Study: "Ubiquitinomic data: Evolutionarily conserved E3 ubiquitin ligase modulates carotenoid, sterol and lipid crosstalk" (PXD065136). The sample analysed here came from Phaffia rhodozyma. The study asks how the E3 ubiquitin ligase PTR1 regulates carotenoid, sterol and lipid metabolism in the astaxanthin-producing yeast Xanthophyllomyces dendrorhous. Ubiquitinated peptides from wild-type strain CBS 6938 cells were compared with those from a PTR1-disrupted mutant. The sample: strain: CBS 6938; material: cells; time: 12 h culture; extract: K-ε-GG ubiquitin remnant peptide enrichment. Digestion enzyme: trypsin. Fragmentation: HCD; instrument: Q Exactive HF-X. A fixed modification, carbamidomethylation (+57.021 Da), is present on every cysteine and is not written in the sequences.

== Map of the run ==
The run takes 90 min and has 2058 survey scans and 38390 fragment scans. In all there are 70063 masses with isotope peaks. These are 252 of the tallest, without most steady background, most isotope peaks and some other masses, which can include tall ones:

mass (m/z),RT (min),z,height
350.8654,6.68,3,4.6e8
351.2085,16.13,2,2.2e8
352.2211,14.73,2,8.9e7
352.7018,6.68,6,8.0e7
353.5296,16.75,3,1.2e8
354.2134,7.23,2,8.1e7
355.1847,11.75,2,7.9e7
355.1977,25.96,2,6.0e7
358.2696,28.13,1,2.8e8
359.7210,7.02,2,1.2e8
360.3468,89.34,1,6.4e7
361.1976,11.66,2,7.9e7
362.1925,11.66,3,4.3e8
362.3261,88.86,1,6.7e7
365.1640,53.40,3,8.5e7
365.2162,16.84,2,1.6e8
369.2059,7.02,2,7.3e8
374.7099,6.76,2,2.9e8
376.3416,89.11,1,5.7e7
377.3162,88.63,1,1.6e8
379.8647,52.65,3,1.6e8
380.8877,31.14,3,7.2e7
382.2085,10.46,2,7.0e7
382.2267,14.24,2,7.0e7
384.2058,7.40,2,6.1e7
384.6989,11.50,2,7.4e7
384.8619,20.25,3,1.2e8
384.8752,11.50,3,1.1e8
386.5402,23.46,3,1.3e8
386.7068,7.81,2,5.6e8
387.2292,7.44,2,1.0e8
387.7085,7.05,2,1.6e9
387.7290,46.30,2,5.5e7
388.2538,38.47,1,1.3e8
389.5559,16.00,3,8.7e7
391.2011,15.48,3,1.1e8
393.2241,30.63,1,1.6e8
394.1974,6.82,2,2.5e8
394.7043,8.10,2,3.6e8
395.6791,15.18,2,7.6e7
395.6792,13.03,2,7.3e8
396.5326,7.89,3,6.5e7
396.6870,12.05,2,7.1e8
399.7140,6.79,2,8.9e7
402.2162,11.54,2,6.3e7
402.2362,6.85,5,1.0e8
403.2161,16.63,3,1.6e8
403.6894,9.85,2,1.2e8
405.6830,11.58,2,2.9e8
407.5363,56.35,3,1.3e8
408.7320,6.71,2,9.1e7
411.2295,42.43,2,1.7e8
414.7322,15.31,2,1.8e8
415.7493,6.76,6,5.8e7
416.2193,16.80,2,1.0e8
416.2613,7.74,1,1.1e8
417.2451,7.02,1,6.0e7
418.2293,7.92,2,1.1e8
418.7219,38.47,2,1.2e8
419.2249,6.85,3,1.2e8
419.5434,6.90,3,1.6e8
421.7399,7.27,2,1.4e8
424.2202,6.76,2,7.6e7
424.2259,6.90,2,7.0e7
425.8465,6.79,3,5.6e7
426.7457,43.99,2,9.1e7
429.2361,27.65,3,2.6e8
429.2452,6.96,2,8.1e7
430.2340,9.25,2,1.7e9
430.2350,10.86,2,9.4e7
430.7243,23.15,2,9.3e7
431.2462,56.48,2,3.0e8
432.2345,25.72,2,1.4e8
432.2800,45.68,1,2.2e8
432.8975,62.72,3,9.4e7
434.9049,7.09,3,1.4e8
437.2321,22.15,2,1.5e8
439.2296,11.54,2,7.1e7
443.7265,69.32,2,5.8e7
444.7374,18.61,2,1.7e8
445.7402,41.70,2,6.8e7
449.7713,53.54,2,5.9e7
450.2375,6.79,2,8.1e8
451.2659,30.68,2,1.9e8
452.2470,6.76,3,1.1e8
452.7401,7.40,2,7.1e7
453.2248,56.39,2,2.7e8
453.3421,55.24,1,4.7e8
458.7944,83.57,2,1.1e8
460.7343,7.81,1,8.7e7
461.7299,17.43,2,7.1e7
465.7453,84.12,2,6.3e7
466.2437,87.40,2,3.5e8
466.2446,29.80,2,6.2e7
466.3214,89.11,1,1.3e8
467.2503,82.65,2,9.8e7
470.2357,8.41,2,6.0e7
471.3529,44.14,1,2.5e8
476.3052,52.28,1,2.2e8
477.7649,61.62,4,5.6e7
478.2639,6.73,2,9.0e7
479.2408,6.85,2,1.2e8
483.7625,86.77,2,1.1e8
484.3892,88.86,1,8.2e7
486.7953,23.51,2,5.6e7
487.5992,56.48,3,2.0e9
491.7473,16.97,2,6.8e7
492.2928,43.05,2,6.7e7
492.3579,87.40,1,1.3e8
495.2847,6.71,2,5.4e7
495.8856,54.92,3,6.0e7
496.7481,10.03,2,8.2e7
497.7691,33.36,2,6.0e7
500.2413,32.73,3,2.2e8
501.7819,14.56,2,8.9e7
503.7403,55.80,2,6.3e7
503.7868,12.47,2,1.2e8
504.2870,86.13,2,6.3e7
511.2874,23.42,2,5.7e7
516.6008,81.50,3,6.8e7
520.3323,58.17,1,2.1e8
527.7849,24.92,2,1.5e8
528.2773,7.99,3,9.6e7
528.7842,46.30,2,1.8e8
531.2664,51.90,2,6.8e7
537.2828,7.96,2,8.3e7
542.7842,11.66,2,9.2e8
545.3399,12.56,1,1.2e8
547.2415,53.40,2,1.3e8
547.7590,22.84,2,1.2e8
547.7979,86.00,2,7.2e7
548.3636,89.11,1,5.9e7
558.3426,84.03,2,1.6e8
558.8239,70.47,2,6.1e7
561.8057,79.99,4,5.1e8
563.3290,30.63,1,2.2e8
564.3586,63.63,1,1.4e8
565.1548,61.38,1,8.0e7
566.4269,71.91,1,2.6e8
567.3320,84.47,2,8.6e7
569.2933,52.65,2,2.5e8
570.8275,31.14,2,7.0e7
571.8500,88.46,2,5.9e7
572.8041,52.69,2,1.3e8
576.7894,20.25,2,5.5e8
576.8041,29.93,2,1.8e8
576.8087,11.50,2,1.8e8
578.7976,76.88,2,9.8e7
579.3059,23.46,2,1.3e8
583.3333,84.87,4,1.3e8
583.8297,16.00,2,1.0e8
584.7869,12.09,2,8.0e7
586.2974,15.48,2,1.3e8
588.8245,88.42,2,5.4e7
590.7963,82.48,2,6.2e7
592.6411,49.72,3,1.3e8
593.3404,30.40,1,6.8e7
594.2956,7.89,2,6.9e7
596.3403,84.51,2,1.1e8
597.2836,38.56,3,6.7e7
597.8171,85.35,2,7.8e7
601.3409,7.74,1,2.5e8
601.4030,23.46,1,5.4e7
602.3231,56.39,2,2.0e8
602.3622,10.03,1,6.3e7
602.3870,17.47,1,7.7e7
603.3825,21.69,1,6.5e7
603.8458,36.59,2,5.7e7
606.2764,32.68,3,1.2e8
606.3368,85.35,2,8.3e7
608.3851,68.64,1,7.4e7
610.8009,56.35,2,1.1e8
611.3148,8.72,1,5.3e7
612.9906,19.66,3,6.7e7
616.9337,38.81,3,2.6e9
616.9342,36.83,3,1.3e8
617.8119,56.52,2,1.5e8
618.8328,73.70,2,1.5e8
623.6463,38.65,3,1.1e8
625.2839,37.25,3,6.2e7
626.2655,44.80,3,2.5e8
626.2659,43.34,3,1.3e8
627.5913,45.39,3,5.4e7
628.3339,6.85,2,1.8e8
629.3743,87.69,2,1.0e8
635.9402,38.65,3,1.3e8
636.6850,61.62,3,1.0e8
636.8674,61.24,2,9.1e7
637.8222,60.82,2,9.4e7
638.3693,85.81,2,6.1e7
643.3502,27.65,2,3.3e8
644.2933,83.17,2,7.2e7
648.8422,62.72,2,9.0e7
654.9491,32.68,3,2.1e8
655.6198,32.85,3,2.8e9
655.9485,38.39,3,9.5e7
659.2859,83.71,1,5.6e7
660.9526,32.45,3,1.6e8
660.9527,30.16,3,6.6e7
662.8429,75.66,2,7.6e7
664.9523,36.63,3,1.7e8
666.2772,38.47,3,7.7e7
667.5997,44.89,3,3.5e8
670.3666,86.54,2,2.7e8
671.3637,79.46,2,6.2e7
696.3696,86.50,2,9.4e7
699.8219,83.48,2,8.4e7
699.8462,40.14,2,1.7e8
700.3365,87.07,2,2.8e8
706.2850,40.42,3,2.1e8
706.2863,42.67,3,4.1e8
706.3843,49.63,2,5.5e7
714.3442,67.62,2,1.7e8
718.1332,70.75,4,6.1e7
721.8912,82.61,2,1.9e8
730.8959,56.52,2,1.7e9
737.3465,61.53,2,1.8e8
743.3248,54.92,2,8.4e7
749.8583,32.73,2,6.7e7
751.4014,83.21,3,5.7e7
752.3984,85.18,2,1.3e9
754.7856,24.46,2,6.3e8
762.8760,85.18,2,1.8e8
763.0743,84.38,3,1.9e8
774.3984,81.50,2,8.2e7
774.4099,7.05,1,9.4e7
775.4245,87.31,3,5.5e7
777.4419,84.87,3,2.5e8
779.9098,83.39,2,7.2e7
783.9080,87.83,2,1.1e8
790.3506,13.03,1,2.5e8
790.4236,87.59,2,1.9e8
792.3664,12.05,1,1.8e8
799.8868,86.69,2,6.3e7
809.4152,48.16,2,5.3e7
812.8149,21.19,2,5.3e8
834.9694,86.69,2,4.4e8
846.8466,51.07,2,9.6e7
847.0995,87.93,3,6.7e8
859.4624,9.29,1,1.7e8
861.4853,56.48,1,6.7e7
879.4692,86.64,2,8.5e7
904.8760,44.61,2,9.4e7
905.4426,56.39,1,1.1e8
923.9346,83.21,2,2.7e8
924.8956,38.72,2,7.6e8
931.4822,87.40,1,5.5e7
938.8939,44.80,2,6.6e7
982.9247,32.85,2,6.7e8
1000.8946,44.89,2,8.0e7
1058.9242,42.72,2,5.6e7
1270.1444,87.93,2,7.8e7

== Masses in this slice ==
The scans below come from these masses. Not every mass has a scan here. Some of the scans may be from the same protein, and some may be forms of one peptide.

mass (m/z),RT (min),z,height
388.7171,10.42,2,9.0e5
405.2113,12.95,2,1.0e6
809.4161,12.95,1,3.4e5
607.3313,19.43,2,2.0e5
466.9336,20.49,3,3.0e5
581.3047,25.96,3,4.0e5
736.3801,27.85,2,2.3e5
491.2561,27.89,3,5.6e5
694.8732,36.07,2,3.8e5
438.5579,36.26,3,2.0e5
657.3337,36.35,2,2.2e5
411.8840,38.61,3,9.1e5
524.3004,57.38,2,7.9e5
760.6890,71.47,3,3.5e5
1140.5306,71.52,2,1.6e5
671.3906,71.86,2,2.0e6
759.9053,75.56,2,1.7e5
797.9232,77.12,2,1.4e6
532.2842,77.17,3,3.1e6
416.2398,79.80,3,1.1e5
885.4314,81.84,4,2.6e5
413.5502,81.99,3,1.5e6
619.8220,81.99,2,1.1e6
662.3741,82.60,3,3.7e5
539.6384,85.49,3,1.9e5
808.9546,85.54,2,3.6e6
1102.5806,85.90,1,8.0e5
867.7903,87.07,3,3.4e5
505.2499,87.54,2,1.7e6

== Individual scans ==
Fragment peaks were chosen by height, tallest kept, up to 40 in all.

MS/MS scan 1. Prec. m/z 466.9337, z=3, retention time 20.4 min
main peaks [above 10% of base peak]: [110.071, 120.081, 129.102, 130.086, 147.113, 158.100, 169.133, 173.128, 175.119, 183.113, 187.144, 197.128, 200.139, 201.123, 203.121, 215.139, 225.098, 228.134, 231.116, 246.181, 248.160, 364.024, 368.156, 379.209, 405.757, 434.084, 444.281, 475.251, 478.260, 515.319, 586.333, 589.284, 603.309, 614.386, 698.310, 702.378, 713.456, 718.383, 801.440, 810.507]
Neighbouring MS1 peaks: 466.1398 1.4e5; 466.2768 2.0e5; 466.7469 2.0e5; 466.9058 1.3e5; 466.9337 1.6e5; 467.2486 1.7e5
Peak assignments: y6 614.386 | a2 200.139 | y1-H2O 129.102 | y4 444.281 | y1 147.113 | y2 248.160 | y8++ 405.757 | H immonium 110.071 | y8 810.507 | y5 515.319 | y1-NH3 130.086 | b2 228.134 | b5 589.284 | b9++ 478.260 | y7 713.456 | y11++ 586.333
Candidates:
1. NLHSHPVVAPVTK [high, 99%]
Source protein: Dolichyl-phosphate-mannose--protein mannosyltransferase (A0A0F7SNL3, Phaffia rhodozyma)

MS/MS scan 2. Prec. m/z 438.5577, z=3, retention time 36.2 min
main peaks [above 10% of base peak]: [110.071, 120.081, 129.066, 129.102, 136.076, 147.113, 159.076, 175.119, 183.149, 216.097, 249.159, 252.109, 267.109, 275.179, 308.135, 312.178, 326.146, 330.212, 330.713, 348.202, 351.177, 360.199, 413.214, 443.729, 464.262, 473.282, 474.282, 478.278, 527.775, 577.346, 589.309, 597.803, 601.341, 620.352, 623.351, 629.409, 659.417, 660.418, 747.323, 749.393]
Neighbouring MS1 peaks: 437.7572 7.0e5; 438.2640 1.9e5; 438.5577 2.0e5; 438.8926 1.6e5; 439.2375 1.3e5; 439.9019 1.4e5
Peak assignments: H immonium 110.071 | b2 159.076 | y1 175.119 | y6 749.393 | y9++ 527.775 | y7++ 443.729 | y5 620.352 | y3 360.199 | F immonium 120.081 | y4 473.282 | y11-H2O++ 597.803
Candidates:
1. TGTPAHEFLANR [high, 99%]
Source protein: Pleckstrin homology-like domain (A0A0F7SMT2, Phaffia rhodozyma)
Likely co-fragmented peptide: IIHNVIPIHEK/3 at m/z 438.26, with y1 147.113 | y3 413.214 | b4 478.278 | b5 577.346 | y5 623.351

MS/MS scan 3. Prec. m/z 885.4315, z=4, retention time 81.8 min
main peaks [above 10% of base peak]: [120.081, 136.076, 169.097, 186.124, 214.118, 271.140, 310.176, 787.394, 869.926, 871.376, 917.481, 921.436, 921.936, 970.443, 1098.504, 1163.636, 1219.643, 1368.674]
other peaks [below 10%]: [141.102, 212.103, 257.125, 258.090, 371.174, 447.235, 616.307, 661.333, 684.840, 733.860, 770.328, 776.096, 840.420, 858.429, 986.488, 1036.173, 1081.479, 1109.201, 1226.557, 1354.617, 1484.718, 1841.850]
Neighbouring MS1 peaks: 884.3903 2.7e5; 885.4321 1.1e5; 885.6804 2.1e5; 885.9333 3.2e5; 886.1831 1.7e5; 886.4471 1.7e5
Peak assignments: a2 186.124 | b2 214.118 | y6 871.376 | y15++ iso1 921.936 | b3 271.140 | y7 970.443 | F immonium 120.081 | y15++ 921.436 | y8 1098.504 | Y immonium 136.076 | y2 310.176 | y9 1226.557 | y3 447.235 | y29+++ 1109.201 | b16-H2O++ 840.420 | y8-NH3 1081.479 | y5 770.328 | y15 1841.850 | QQ internal 257.125 | y10 1354.617 | PVGSFQ internal 616.307
Candidates:
1. NVGYGGGLLHSHIQTYPVGSFQQQVTCYHYK [fairly high, 90%]
Source protein: Dolichyl-phosphate-mannose--protein mannosyltransferase (A0A0F7SNL3, Phaffia rhodozyma)
Likely co-fragmented peptide: GHSLPPNTLPCLPDGLQAPSGGENVK/3 at m/z 885.78, with y8 787.394 | y9 858.429 | b9 917.481 | y10 986.488 | y14 1368.674

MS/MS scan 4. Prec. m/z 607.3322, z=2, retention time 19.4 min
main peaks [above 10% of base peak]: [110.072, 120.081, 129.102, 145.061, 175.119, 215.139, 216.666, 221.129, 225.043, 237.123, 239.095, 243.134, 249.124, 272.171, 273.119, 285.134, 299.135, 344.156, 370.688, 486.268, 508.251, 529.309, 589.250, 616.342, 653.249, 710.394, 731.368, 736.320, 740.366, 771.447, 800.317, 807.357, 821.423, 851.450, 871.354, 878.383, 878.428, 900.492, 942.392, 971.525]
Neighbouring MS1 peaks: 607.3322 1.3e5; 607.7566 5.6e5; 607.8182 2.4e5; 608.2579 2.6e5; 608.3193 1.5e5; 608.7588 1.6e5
Peak assignments: y5 529.309 | y2 272.171 | b2 243.134 | a2 215.139 | y8 971.525 | y6 771.447 | y1 175.119 | y7 900.492 | y8++ 486.268
Candidates:
1. LEAEK(gg)GTVPR [high, 99%]
Source protein: Cytochrome P450 CYP4/CYP19/CYP26 subfamilies (A0A0F7SE71, Phaffia rhodozyma)
Likely co-fragmented peptide: SGQAAFGNM(ox)CR/2 at m/z 607.76, with b2 145.061 | b3 273.119 | b4 344.156 | y5 653.249 | y6 800.317 | y7 871.354 | y8 942.392

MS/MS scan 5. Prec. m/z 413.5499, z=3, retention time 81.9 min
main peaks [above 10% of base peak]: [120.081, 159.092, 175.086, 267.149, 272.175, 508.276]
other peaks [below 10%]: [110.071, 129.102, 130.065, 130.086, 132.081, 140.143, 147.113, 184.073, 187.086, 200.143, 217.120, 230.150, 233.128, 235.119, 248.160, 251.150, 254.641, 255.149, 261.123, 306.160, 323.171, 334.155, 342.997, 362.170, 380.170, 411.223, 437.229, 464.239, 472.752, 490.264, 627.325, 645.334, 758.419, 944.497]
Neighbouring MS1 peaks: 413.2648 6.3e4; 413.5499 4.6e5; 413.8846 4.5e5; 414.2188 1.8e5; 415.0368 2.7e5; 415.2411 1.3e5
Peak assignments: F immonium 120.081 | y4 508.276 | a2 267.149 | W immonium 159.092 | H immonium 110.071 | y5-H2O 627.325 | y2 248.160 | FW internal 334.155 | FW-CO internal 306.160 | y6 758.419 | y5 645.334 | y1-H2O 129.102 | WIH internal 437.229 | y3 411.223 | y1 147.113 | y7-NH3++ 464.239 | y1-NH3 130.086 | HP internal 235.119 | IH internal 251.150 | y4++ 254.641 | y5++ 323.171 | PYT internal 362.170 | PY-CO internal 233.128 | PY internal 261.123 | y7++ 472.752 | y4-H2O 490.264 | y2-H2O 230.150 | y7 944.497
Candidates:
1. FFWIHPYTK [high, 99%]
Source protein: Pleckstrin homology-like domain (A0A0F7SMT2, Phaffia rhodozyma)

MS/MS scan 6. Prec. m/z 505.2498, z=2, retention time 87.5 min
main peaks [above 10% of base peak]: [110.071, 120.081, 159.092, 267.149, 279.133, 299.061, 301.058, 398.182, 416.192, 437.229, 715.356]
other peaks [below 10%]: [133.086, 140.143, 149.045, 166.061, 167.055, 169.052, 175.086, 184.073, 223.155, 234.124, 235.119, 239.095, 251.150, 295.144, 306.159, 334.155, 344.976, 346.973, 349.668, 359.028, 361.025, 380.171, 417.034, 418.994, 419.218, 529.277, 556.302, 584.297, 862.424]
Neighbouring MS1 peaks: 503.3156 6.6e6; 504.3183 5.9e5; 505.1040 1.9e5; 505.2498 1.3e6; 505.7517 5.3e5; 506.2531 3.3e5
Relative to scan 5, the neutral mass is about 229.14 Da lighter. Shifted by that mass: scan 5's y4 to 279.133 (y2 here), y5 to 416.192 (y3 here), y6 to 529.277 (y4 here), y7 to 715.356 (y5 here).
Peak assignments: F immonium 120.081 | a2 267.149 | WIH internal 437.229 | y2 279.133 | H immonium 110.071 | y3 416.192 | y5 715.356 | y3-H2O 398.182 | W immonium 159.092 | IH internal 251.150 | HP internal 235.119 | b2 295.144 | FWIH internal 584.297 | y6 862.424 | FW internal 334.155 | y4 529.277 | IH-CO internal 223.155 | FW-CO internal 306.159
Candidates:
1. FFWIHPY [high, 99%]
Source protein: Pleckstrin homology-like domain (A0A0F7SMT2, Phaffia rhodozyma)

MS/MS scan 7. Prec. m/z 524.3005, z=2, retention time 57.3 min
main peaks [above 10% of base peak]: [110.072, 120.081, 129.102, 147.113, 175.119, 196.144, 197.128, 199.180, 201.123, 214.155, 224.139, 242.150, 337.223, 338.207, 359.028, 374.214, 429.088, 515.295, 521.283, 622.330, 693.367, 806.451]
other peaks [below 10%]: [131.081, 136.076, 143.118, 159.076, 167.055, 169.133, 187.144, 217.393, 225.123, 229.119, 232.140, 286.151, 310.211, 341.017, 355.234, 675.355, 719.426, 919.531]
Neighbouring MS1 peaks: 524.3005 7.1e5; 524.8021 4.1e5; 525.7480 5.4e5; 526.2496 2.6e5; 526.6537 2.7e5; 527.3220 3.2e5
Peak assignments: y6 693.367 | y7 806.451 | y5 622.330 | a2 214.155 | b2-H2O 224.139 | precursor-H2O++ 515.295 | y4 521.283 | b2 242.150 | y1 175.119 | F immonium 120.081 | b3-NH3 338.207 | y3 374.214 | b3-H2O 337.223 | b3 355.234 | y6-H2O 675.355 | y2-NH3 286.151 | y8 919.531 | b2-NH3 225.123
Candidates:
1. QLIATFAQR [high, 99%]
Source protein: 6-phosphogluconolactonase (A0A0F7SP45, Phaffia rhodozyma)

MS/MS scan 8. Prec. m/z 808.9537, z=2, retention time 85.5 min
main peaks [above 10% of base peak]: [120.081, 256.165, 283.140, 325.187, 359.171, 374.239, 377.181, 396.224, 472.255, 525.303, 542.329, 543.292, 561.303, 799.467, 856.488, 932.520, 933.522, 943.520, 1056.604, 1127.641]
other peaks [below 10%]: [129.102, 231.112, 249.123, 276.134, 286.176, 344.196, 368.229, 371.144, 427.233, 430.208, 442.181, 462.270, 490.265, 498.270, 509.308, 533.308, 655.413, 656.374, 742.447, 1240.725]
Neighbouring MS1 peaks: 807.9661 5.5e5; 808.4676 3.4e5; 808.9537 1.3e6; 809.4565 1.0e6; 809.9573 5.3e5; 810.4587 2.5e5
Peak assignments: y5 542.329 | y10 943.520 | y9 856.488 | y12 1127.641 | y11 1056.604 | b6-H2O 543.292 | LPAN internal 396.224 | b4-H2O 359.171 | b6 561.303 | F immonium 120.081 | b4 377.181 | y8 799.467 | y5-NH3 525.303 | PAN internal 283.140 | y3 374.239 | b3 276.134 | y6 655.413 | a6 533.308 | b5 490.265 | y1-H2O 129.102 | FT-H2O internal 231.112 | FT internal 249.123 | b7-H2O 656.374 | y13 1240.725 | TLA internal 286.176 | y7 742.447 | a5 462.270
Candidates:
1. GAFTLAISGGSLPANLK [high, 99%]
Source protein: 6-phosphogluconolactonase (A0A0F7SP45, Phaffia rhodozyma)

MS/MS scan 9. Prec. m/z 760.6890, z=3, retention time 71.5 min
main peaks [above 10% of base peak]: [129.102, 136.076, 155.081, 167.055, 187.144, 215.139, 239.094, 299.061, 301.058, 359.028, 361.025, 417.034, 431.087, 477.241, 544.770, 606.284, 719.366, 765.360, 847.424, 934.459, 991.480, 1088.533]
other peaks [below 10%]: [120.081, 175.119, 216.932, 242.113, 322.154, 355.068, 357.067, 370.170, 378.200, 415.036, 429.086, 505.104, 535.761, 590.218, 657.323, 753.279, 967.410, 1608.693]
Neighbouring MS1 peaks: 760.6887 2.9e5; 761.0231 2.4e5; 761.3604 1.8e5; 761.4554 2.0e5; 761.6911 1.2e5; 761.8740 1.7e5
Peak assignments: y10++ 544.770 | y10 1088.533 | a2 187.144 | y6 719.366 | y5 606.284 | b2 215.139 | PG internal 155.081 | y9 991.480 | Y immonium 136.076 | y4 477.241 | y7 847.424 | y8 934.459 | y1 175.119 | b3 378.200 | PGSQ internal 370.170 | PGS internal 242.113 | y10-H2O++ 535.761 | b8 967.410 | y13++ 657.323
Candidates:
1. TIYWSSNDPGAPGSQLESNTR [high, 99%]
Source protein: Pleckstrin homology-like domain (A0A0F7SMT2, Phaffia rhodozyma)

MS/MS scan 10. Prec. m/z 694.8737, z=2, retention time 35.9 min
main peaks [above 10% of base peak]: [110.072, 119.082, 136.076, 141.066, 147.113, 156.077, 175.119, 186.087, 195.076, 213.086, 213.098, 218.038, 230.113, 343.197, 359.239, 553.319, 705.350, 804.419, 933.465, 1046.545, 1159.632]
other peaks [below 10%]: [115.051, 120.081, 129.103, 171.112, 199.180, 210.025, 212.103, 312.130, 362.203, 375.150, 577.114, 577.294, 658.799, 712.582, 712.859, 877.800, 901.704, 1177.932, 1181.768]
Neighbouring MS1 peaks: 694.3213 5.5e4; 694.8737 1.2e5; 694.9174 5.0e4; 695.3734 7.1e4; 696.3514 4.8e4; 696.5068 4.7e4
Peak assignments: b2 230.113 | b3 343.197 | y8 933.465 | y10 1159.632 | y9 1046.545 | y7 804.419 | b2-NH3 213.086 | y6 705.350 | y1 147.113 | y3 362.203 | y5 577.294 | y1-H2O 129.103 | b2-H2O 212.103
Candidates:
1. TQLIEVQSQSQK [high, 99%]
Source protein: Pleckstrin homology-like domain (A0A0F7SMT2, Phaffia rhodozyma)

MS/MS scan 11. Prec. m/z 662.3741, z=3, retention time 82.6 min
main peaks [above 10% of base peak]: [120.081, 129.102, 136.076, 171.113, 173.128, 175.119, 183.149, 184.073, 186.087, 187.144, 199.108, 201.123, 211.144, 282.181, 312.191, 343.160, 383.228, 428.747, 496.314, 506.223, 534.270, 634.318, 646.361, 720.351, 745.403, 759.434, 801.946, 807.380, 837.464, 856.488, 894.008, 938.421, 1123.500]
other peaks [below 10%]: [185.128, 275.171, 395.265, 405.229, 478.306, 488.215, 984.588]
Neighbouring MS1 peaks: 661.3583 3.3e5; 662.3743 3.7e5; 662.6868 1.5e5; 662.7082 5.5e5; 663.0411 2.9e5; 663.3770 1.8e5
Peak assignments: y8 856.488 | y14++ 745.403 | SL-CO internal 173.128 | y8++ 428.747 | b4 383.228 | SL internal 201.123 | PIA internal 282.181 | y16++ 837.464 | PTGSYK internal 634.318 | y1 175.119 | b2 199.108 | y7 759.434 | a2 171.113 | PI-CO internal 183.149 | b3 312.191 | y15++ 801.946 | y17++ 894.008 | Y immonium 136.076 | PI internal 211.144 | b5 496.314 | PTGSY internal 506.223 | PTGS internal 343.160 | PIAL internal 395.265 | IA internal 185.128 | y9 984.588 | b5-H2O 478.306
Candidates:
1. TPIALPTGSYKPPSSLLSR [high, 99%]
Source protein: Isoform aa (A0A0F7SHL8, Phaffia rhodozyma)

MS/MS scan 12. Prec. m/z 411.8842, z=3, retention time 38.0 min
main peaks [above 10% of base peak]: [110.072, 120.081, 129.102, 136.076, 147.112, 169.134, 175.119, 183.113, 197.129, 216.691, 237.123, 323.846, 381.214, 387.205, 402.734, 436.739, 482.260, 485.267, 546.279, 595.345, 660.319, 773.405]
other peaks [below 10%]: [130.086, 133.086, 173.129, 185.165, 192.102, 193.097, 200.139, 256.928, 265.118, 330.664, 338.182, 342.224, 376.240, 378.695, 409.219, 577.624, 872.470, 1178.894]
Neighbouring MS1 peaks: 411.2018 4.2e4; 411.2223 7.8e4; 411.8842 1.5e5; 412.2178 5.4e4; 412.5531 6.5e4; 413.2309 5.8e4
Peak assignments: a2 237.123 | PV-CO internal 169.134 | y6 773.405 | y8++ 485.267 | PV internal 197.129 | Y immonium 136.076 | y5 660.319 | y1 175.119 | y8+++ 323.846 | y7++ 436.739 | y6++ 387.205 | H immonium 110.072 | y4 546.279 | y3 409.219 | y7 872.470 | y5++ 330.664 | y2 338.182 | b2 265.118 | y6-NH3++ 378.695
Candidates:
1. TYPVINHAYR [high, 99%]
Source protein: 6-phosphogluconolactonase (A0A0F7SP45, Phaffia rhodozyma)

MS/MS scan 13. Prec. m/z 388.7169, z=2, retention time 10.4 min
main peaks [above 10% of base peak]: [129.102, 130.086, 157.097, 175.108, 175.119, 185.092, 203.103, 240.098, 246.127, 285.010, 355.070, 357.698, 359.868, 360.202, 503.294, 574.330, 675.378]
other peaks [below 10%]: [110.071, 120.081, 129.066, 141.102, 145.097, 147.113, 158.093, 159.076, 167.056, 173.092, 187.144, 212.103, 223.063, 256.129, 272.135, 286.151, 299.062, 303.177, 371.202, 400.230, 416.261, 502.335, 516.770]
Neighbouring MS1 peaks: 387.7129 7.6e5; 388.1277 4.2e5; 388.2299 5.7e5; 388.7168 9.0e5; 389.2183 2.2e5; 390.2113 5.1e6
Peak assignments: y5 574.330 | y1 175.119 | y4 503.294 | a2 175.108 | b2-H2O 185.092 | b2 203.103 | y6 675.378 | y3 416.261 | AS internal 159.076 | TA internal 173.092 | y1-NH3 158.093 | b3-H2O 256.129 | y2-NH3 286.151 | TA-CO internal 145.097 | y2 303.177
Candidates:
1. TTASLQR [high, 98%]
Source protein: Pleckstrin homology-like domain (A0A0F7SMT2, Phaffia rhodozyma)

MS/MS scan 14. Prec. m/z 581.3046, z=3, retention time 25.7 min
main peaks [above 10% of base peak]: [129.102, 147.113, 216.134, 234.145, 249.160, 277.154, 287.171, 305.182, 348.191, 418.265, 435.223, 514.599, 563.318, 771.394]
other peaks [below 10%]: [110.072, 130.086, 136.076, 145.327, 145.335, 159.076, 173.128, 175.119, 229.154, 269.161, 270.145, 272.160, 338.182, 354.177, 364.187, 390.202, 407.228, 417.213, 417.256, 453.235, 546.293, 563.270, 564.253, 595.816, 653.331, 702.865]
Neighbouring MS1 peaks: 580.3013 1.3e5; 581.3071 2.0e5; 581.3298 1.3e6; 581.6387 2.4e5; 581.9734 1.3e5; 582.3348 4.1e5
Peak assignments: y11+++ 514.599 | y11++ 771.394 | a2 173.128 | Y immonium 136.076 | y10++ 702.865 | y9++ 653.331 | y1 175.119 | H immonium 110.072 | y3 546.293 | b3 338.182 | y8++ 595.816 | y2 417.256
Candidates:
1. TVHVDRPYEVEK(gg)R [fairly high, 90%]
Source protein: Pleckstrin homology-like domain (A0A0F7SMT2, Phaffia rhodozyma)

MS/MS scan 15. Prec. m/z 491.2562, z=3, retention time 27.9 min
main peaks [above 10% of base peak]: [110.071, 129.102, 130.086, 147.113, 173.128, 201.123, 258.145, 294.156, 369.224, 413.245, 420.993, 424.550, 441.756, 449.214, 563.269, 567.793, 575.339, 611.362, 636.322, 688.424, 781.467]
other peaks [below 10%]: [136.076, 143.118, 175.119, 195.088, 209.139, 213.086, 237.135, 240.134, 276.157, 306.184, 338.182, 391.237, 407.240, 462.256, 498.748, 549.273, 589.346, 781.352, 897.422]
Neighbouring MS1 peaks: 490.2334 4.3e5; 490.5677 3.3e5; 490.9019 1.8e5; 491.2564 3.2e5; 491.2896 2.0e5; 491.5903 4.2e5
Against scan 14, the neutral mass is about 270.15 Da lighter. Shared peaks include that scan's b3. Moved by the same mass, divided by the ion's charge: scan 14's y2 to 147.113 (y1 here), y3 to 276.157 (y2 here), y10++ to 567.793 (y9++ here), y11++ to 636.322 (y10++ here), y11+++ to 424.550 (y10+++ here).
Peak assignments: a2 173.128 | y10+++ 424.550 | y10++ 636.322 | H immonium 110.071 | y1 147.113 | y1-H2O 129.102 | y2-H2O 258.145 | y1-NH3 130.086 | b2 201.123 | y9++ 567.793 | y2 276.157 | b3 338.182 | VH internal 237.135 | b9++ 549.273 | VH-CO internal 209.139 | Y immonium 136.076
Candidates:
1. TVHVDRPYEVEK [fairly high, 90%]
Source protein: Pleckstrin homology-like domain (A0A0F7SMT2, Phaffia rhodozyma)

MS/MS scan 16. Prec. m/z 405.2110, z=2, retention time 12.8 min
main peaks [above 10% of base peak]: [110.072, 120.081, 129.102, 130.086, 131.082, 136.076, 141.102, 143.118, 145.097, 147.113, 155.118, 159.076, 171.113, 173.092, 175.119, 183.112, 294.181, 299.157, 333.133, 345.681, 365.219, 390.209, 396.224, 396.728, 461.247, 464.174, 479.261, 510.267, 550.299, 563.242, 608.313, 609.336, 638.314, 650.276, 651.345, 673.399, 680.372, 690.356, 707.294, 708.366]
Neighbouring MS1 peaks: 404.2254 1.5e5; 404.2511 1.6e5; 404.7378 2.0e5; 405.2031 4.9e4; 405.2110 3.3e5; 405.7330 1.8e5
Peak assignments: y1-H2O 129.102 | b2 159.076 | a2 131.082 | F immonium 120.081 | y1 147.113 | y7-H2O++ 345.681 | y7 708.366 | y5 550.299 | y6 651.345 | y1-NH3 130.086 | y4 479.261 | y2 294.181 | y7-H2O 690.356 | y4-H2O 461.247 | y3 365.219
Candidates:
1. TGTANAFK [high, 99%]
Source protein: Pleckstrin homology-like domain (A0A0F7SMT2, Phaffia rhodozyma)

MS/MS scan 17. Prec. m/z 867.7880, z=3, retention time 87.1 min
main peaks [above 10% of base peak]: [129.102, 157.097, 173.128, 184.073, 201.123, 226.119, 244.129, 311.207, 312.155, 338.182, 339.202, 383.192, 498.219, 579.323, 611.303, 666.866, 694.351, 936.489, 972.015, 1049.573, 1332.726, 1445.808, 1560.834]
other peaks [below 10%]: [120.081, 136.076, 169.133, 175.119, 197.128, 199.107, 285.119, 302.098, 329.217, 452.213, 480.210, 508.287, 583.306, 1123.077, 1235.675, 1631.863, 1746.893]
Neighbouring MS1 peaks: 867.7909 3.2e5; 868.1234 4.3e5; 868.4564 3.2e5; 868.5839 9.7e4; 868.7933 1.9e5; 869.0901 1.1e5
Peak assignments: y11 1332.726 | PVDAD internal 498.219 | b3 244.129 | y17++ 972.015 | SI-CO internal 173.128 | b3-H2O 226.119 | a2 129.102 | y11++ 666.866 | y8 1049.573 | y5 579.323 | PVD internal 312.155 | b2 157.097 | y7 936.489 | y6 694.351 | PVDADL internal 611.303 | b4-H2O 339.202 | y12 1445.808 | APVD internal 383.192 | SI internal 201.123 | y13 1560.834 | y2 338.182 | y1 175.119 | y21++ 1123.077 | y4 508.287 | y10 1235.675 | y15 1746.893 | PV internal 197.128 | PV-CO internal 169.133 | y14 1631.863 | DAD internal 302.098 | Y immonium 136.076
Candidates:
1. GVSIGSSAPVDADLPSVLK(gg)DAGLYR [high, 99%]
Source protein: Pleckstrin homology-like domain (A0A0F7SMT2, Phaffia rhodozyma)

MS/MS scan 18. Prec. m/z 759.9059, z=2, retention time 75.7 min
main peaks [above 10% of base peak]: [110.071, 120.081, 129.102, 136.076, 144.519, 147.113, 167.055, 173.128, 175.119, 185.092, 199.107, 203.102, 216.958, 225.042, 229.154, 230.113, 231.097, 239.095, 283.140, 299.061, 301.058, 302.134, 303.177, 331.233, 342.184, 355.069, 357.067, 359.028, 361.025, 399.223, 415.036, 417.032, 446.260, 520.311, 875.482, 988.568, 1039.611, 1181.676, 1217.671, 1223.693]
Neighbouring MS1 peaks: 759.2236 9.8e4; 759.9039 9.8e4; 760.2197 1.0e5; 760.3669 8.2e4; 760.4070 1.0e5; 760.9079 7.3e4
Peak assignments: b2 231.097 | y8 875.482 | y9 988.568 | a2 203.102 | b3 302.134 | y1-H2O 129.102 | y11 1217.671 | y3 331.233 | y1 147.113 | y4 446.260
Candidates:
1. TEATQLSTQLDALK [high, 99%]
Source protein: Pleckstrin homology-like domain (A0A0F7SMT2, Phaffia rhodozyma)

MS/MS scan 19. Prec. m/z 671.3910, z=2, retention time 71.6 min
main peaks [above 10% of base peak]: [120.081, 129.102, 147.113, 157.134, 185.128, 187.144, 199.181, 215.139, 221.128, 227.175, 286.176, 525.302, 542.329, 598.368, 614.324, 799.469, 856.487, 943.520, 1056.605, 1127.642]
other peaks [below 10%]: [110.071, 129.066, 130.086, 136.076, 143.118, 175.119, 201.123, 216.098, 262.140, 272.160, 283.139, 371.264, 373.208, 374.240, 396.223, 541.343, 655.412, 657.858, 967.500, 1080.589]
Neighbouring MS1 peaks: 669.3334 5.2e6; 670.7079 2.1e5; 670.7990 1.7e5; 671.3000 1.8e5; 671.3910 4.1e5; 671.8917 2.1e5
Against scan 8, this peptide measures about 275.13 Da lighter. The peaks in common include scan 8's y3, y5, y6, y8, y9, y10, y11 and y12. Moved by the same mass: scan 8's b5 to 215.139 (b2 here), b6 to 286.176 (b3 here).
Peak assignments: b3 286.176 | b2 215.139 | y10 943.520 | y5 542.329 | a2 187.144 | y9 856.487 | LA-CO internal 157.134 | y12 1127.642 | y1-H2O 129.102 | y1 147.113 | y11 1056.605 | LA internal 185.128 | y8 799.469 | b6-H2O 525.302 | PAN internal 283.139 | y6 655.412 | y3 374.240 | LPAN internal 396.223 | IS internal 201.123 | y1-NH3 130.086 | AIS internal 272.160
Candidates:
1. TLAISGGSLPANLK [high, 99%]
Source protein: 6-phosphogluconolactonase (A0A0F7SP45, Phaffia rhodozyma)

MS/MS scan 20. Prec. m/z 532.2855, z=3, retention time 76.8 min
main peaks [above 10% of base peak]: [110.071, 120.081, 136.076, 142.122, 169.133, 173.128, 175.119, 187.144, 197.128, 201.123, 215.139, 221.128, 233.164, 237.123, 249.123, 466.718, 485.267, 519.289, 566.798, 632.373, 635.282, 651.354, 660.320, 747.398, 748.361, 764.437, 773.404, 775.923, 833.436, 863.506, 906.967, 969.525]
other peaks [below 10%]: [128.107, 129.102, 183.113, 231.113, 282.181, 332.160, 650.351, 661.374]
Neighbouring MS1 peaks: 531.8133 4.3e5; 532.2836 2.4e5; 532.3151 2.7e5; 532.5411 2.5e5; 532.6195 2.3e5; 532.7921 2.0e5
Relative to scan 12, the neutral mass is about 361.20 Da heavier. Shared peaks include that scan's y1, y5, y6 and y8++.
Peak assignments: y8 969.525 | y8++ 485.267 | F immonium 120.081 | a2 187.144 | Y immonium 136.076 | y6 773.404 | b2-H2O 197.128 | b2 215.139 | y9++ 566.798 | y5 660.320 | H immonium 110.071 | y1 175.119
Candidates:
1. ITFTYPVINHAYR [high, 99%]
Source protein: 6-phosphogluconolactonase (A0A0F7SP45, Phaffia rhodozyma)

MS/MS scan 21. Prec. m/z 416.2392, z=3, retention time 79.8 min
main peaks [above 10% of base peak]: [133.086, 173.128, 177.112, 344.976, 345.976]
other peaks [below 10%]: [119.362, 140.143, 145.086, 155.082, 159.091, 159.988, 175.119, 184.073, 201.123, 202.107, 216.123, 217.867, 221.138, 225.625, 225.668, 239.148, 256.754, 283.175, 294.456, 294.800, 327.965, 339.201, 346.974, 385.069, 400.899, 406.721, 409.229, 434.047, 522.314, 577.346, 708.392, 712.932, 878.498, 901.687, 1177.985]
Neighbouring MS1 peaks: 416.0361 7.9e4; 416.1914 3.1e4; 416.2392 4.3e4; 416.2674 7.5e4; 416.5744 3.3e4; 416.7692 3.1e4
Peak assignments: a2 173.128 | y3 409.229 | b2 201.123 | y1 175.119 | W immonium 159.091 | y7 878.498 | y5 708.392 | y4 522.314
Candidates:
1. SLAPGLWLPHR [fairly high, 85%]
Source protein: Isoform aa (A0A0F7SHL8, Phaffia rhodozyma)

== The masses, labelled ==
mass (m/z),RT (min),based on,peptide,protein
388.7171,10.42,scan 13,TTASLQR,Pleckstrin homology-like domain (A0A0F7SMT2)
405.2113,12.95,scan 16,TGTANAFK,Pleckstrin homology-like domain (A0A0F7SMT2)
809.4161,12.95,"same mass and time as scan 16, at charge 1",TGTANAFK,Pleckstrin homology-like domain (A0A0F7SMT2)
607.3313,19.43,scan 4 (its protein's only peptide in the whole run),LEAEK(gg)GTVPR,Cytochrome P450 CYP4/CYP19/CYP26 subfamilies (A0A0F7SE71) (rests on one peptide)
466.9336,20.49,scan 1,NLHSHPVVAPVTK,Dolichyl-phosphate-mannose--protein mannosyltransferase (A0A0F7SNL3)
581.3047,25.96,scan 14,TVHVDRPYEVEK(gg)R,Pleckstrin homology-like domain (A0A0F7SMT2)
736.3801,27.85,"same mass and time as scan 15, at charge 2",TVHVDRPYEVEK,Pleckstrin homology-like domain (A0A0F7SMT2)
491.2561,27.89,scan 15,TVHVDRPYEVEK,Pleckstrin homology-like domain (A0A0F7SMT2)
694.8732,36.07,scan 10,TQLIEVQSQSQK,Pleckstrin homology-like domain (A0A0F7SMT2)
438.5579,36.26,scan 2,TGTPAHEFLANR,Pleckstrin homology-like domain (A0A0F7SMT2)
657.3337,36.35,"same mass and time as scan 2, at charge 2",TGTPAHEFLANR,Pleckstrin homology-like domain (A0A0F7SMT2)
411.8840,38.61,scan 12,TYPVINHAYR,6-phosphogluconolactonase (A0A0F7SP45)
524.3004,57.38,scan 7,QLIATFAQR,6-phosphogluconolactonase (A0A0F7SP45)
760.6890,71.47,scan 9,TIYWSSNDPGAPGSQLESNTR,Pleckstrin homology-like domain (A0A0F7SMT2)
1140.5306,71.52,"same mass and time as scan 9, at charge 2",TIYWSSNDPGAPGSQLESNTR,Pleckstrin homology-like domain (A0A0F7SMT2)
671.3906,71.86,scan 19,TLAISGGSLPANLK,6-phosphogluconolactonase (A0A0F7SP45)
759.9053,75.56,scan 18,TEATQLSTQLDALK,Pleckstrin homology-like domain (A0A0F7SMT2)
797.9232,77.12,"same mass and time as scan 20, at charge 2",ITFTYPVINHAYR,6-phosphogluconolactonase (A0A0F7SP45)
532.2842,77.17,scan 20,ITFTYPVINHAYR,6-phosphogluconolactonase (A0A0F7SP45)
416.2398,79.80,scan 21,SLAPGLWLPHR,Isoform aa (A0A0F7SHL8)
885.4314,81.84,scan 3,NVGYGGGLLHSHIQTYPVGSFQQQVTCYHYK,Dolichyl-phosphate-mannose--protein mannosyltransferase (A0A0F7SNL3)
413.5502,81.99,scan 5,FFWIHPYTK,Pleckstrin homology-like domain (A0A0F7SMT2)
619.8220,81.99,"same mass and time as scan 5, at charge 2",FFWIHPYTK,Pleckstrin homology-like domain (A0A0F7SMT2)
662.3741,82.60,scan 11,TPIALPTGSYKPPSSLLSR,Isoform aa (A0A0F7SHL8)
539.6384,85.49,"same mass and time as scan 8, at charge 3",GAFTLAISGGSLPANLK,6-phosphogluconolactonase (A0A0F7SP45)
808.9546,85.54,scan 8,GAFTLAISGGSLPANLK,6-phosphogluconolactonase (A0A0F7SP45)
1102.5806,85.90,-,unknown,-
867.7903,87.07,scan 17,GVSIGSSAPVDADLPSVLK(gg)DAGLYR,Pleckstrin homology-like domain (A0A0F7SMT2)
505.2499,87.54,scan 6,FFWIHPY,Pleckstrin homology-like domain (A0A0F7SMT2)

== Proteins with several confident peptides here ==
- Scans 1 and 3: 2 peptides of Dolichyl-phosphate-mannose--protein mannosyltransferase (A0A0F7SNL3, Phaffia rhodozyma). These scans cover residues 435-465 and 507-519 of its 835 residues.
- Scans 2, 5, 6, 9, 10, 13, 14, 15, 16, 17 and 18: 11 peptides of Pleckstrin homology-like domain (A0A0F7SMT2, Phaffia rhodozyma). These scans cover residues 329-340, 364-377, 390-396, 1150-1162, 1234-1258, 1494-1523, 1661-1672 and 1749-1756 of its 1811 residues.
- Scans 7, 8, 12, 19 and 20: 5 peptides of 6-phosphogluconolactonase (A0A0F7SP45, Phaffia rhodozyma). These scans cover residues 40-56, 127-135 and 187-199 of its 261 residues.
- Scans 11 and 21: 2 peptides of Isoform aa (A0A0F7SHL8, Phaffia rhodozyma). These scans cover residues 951-969 and 1191-1201 of its 1267 residues.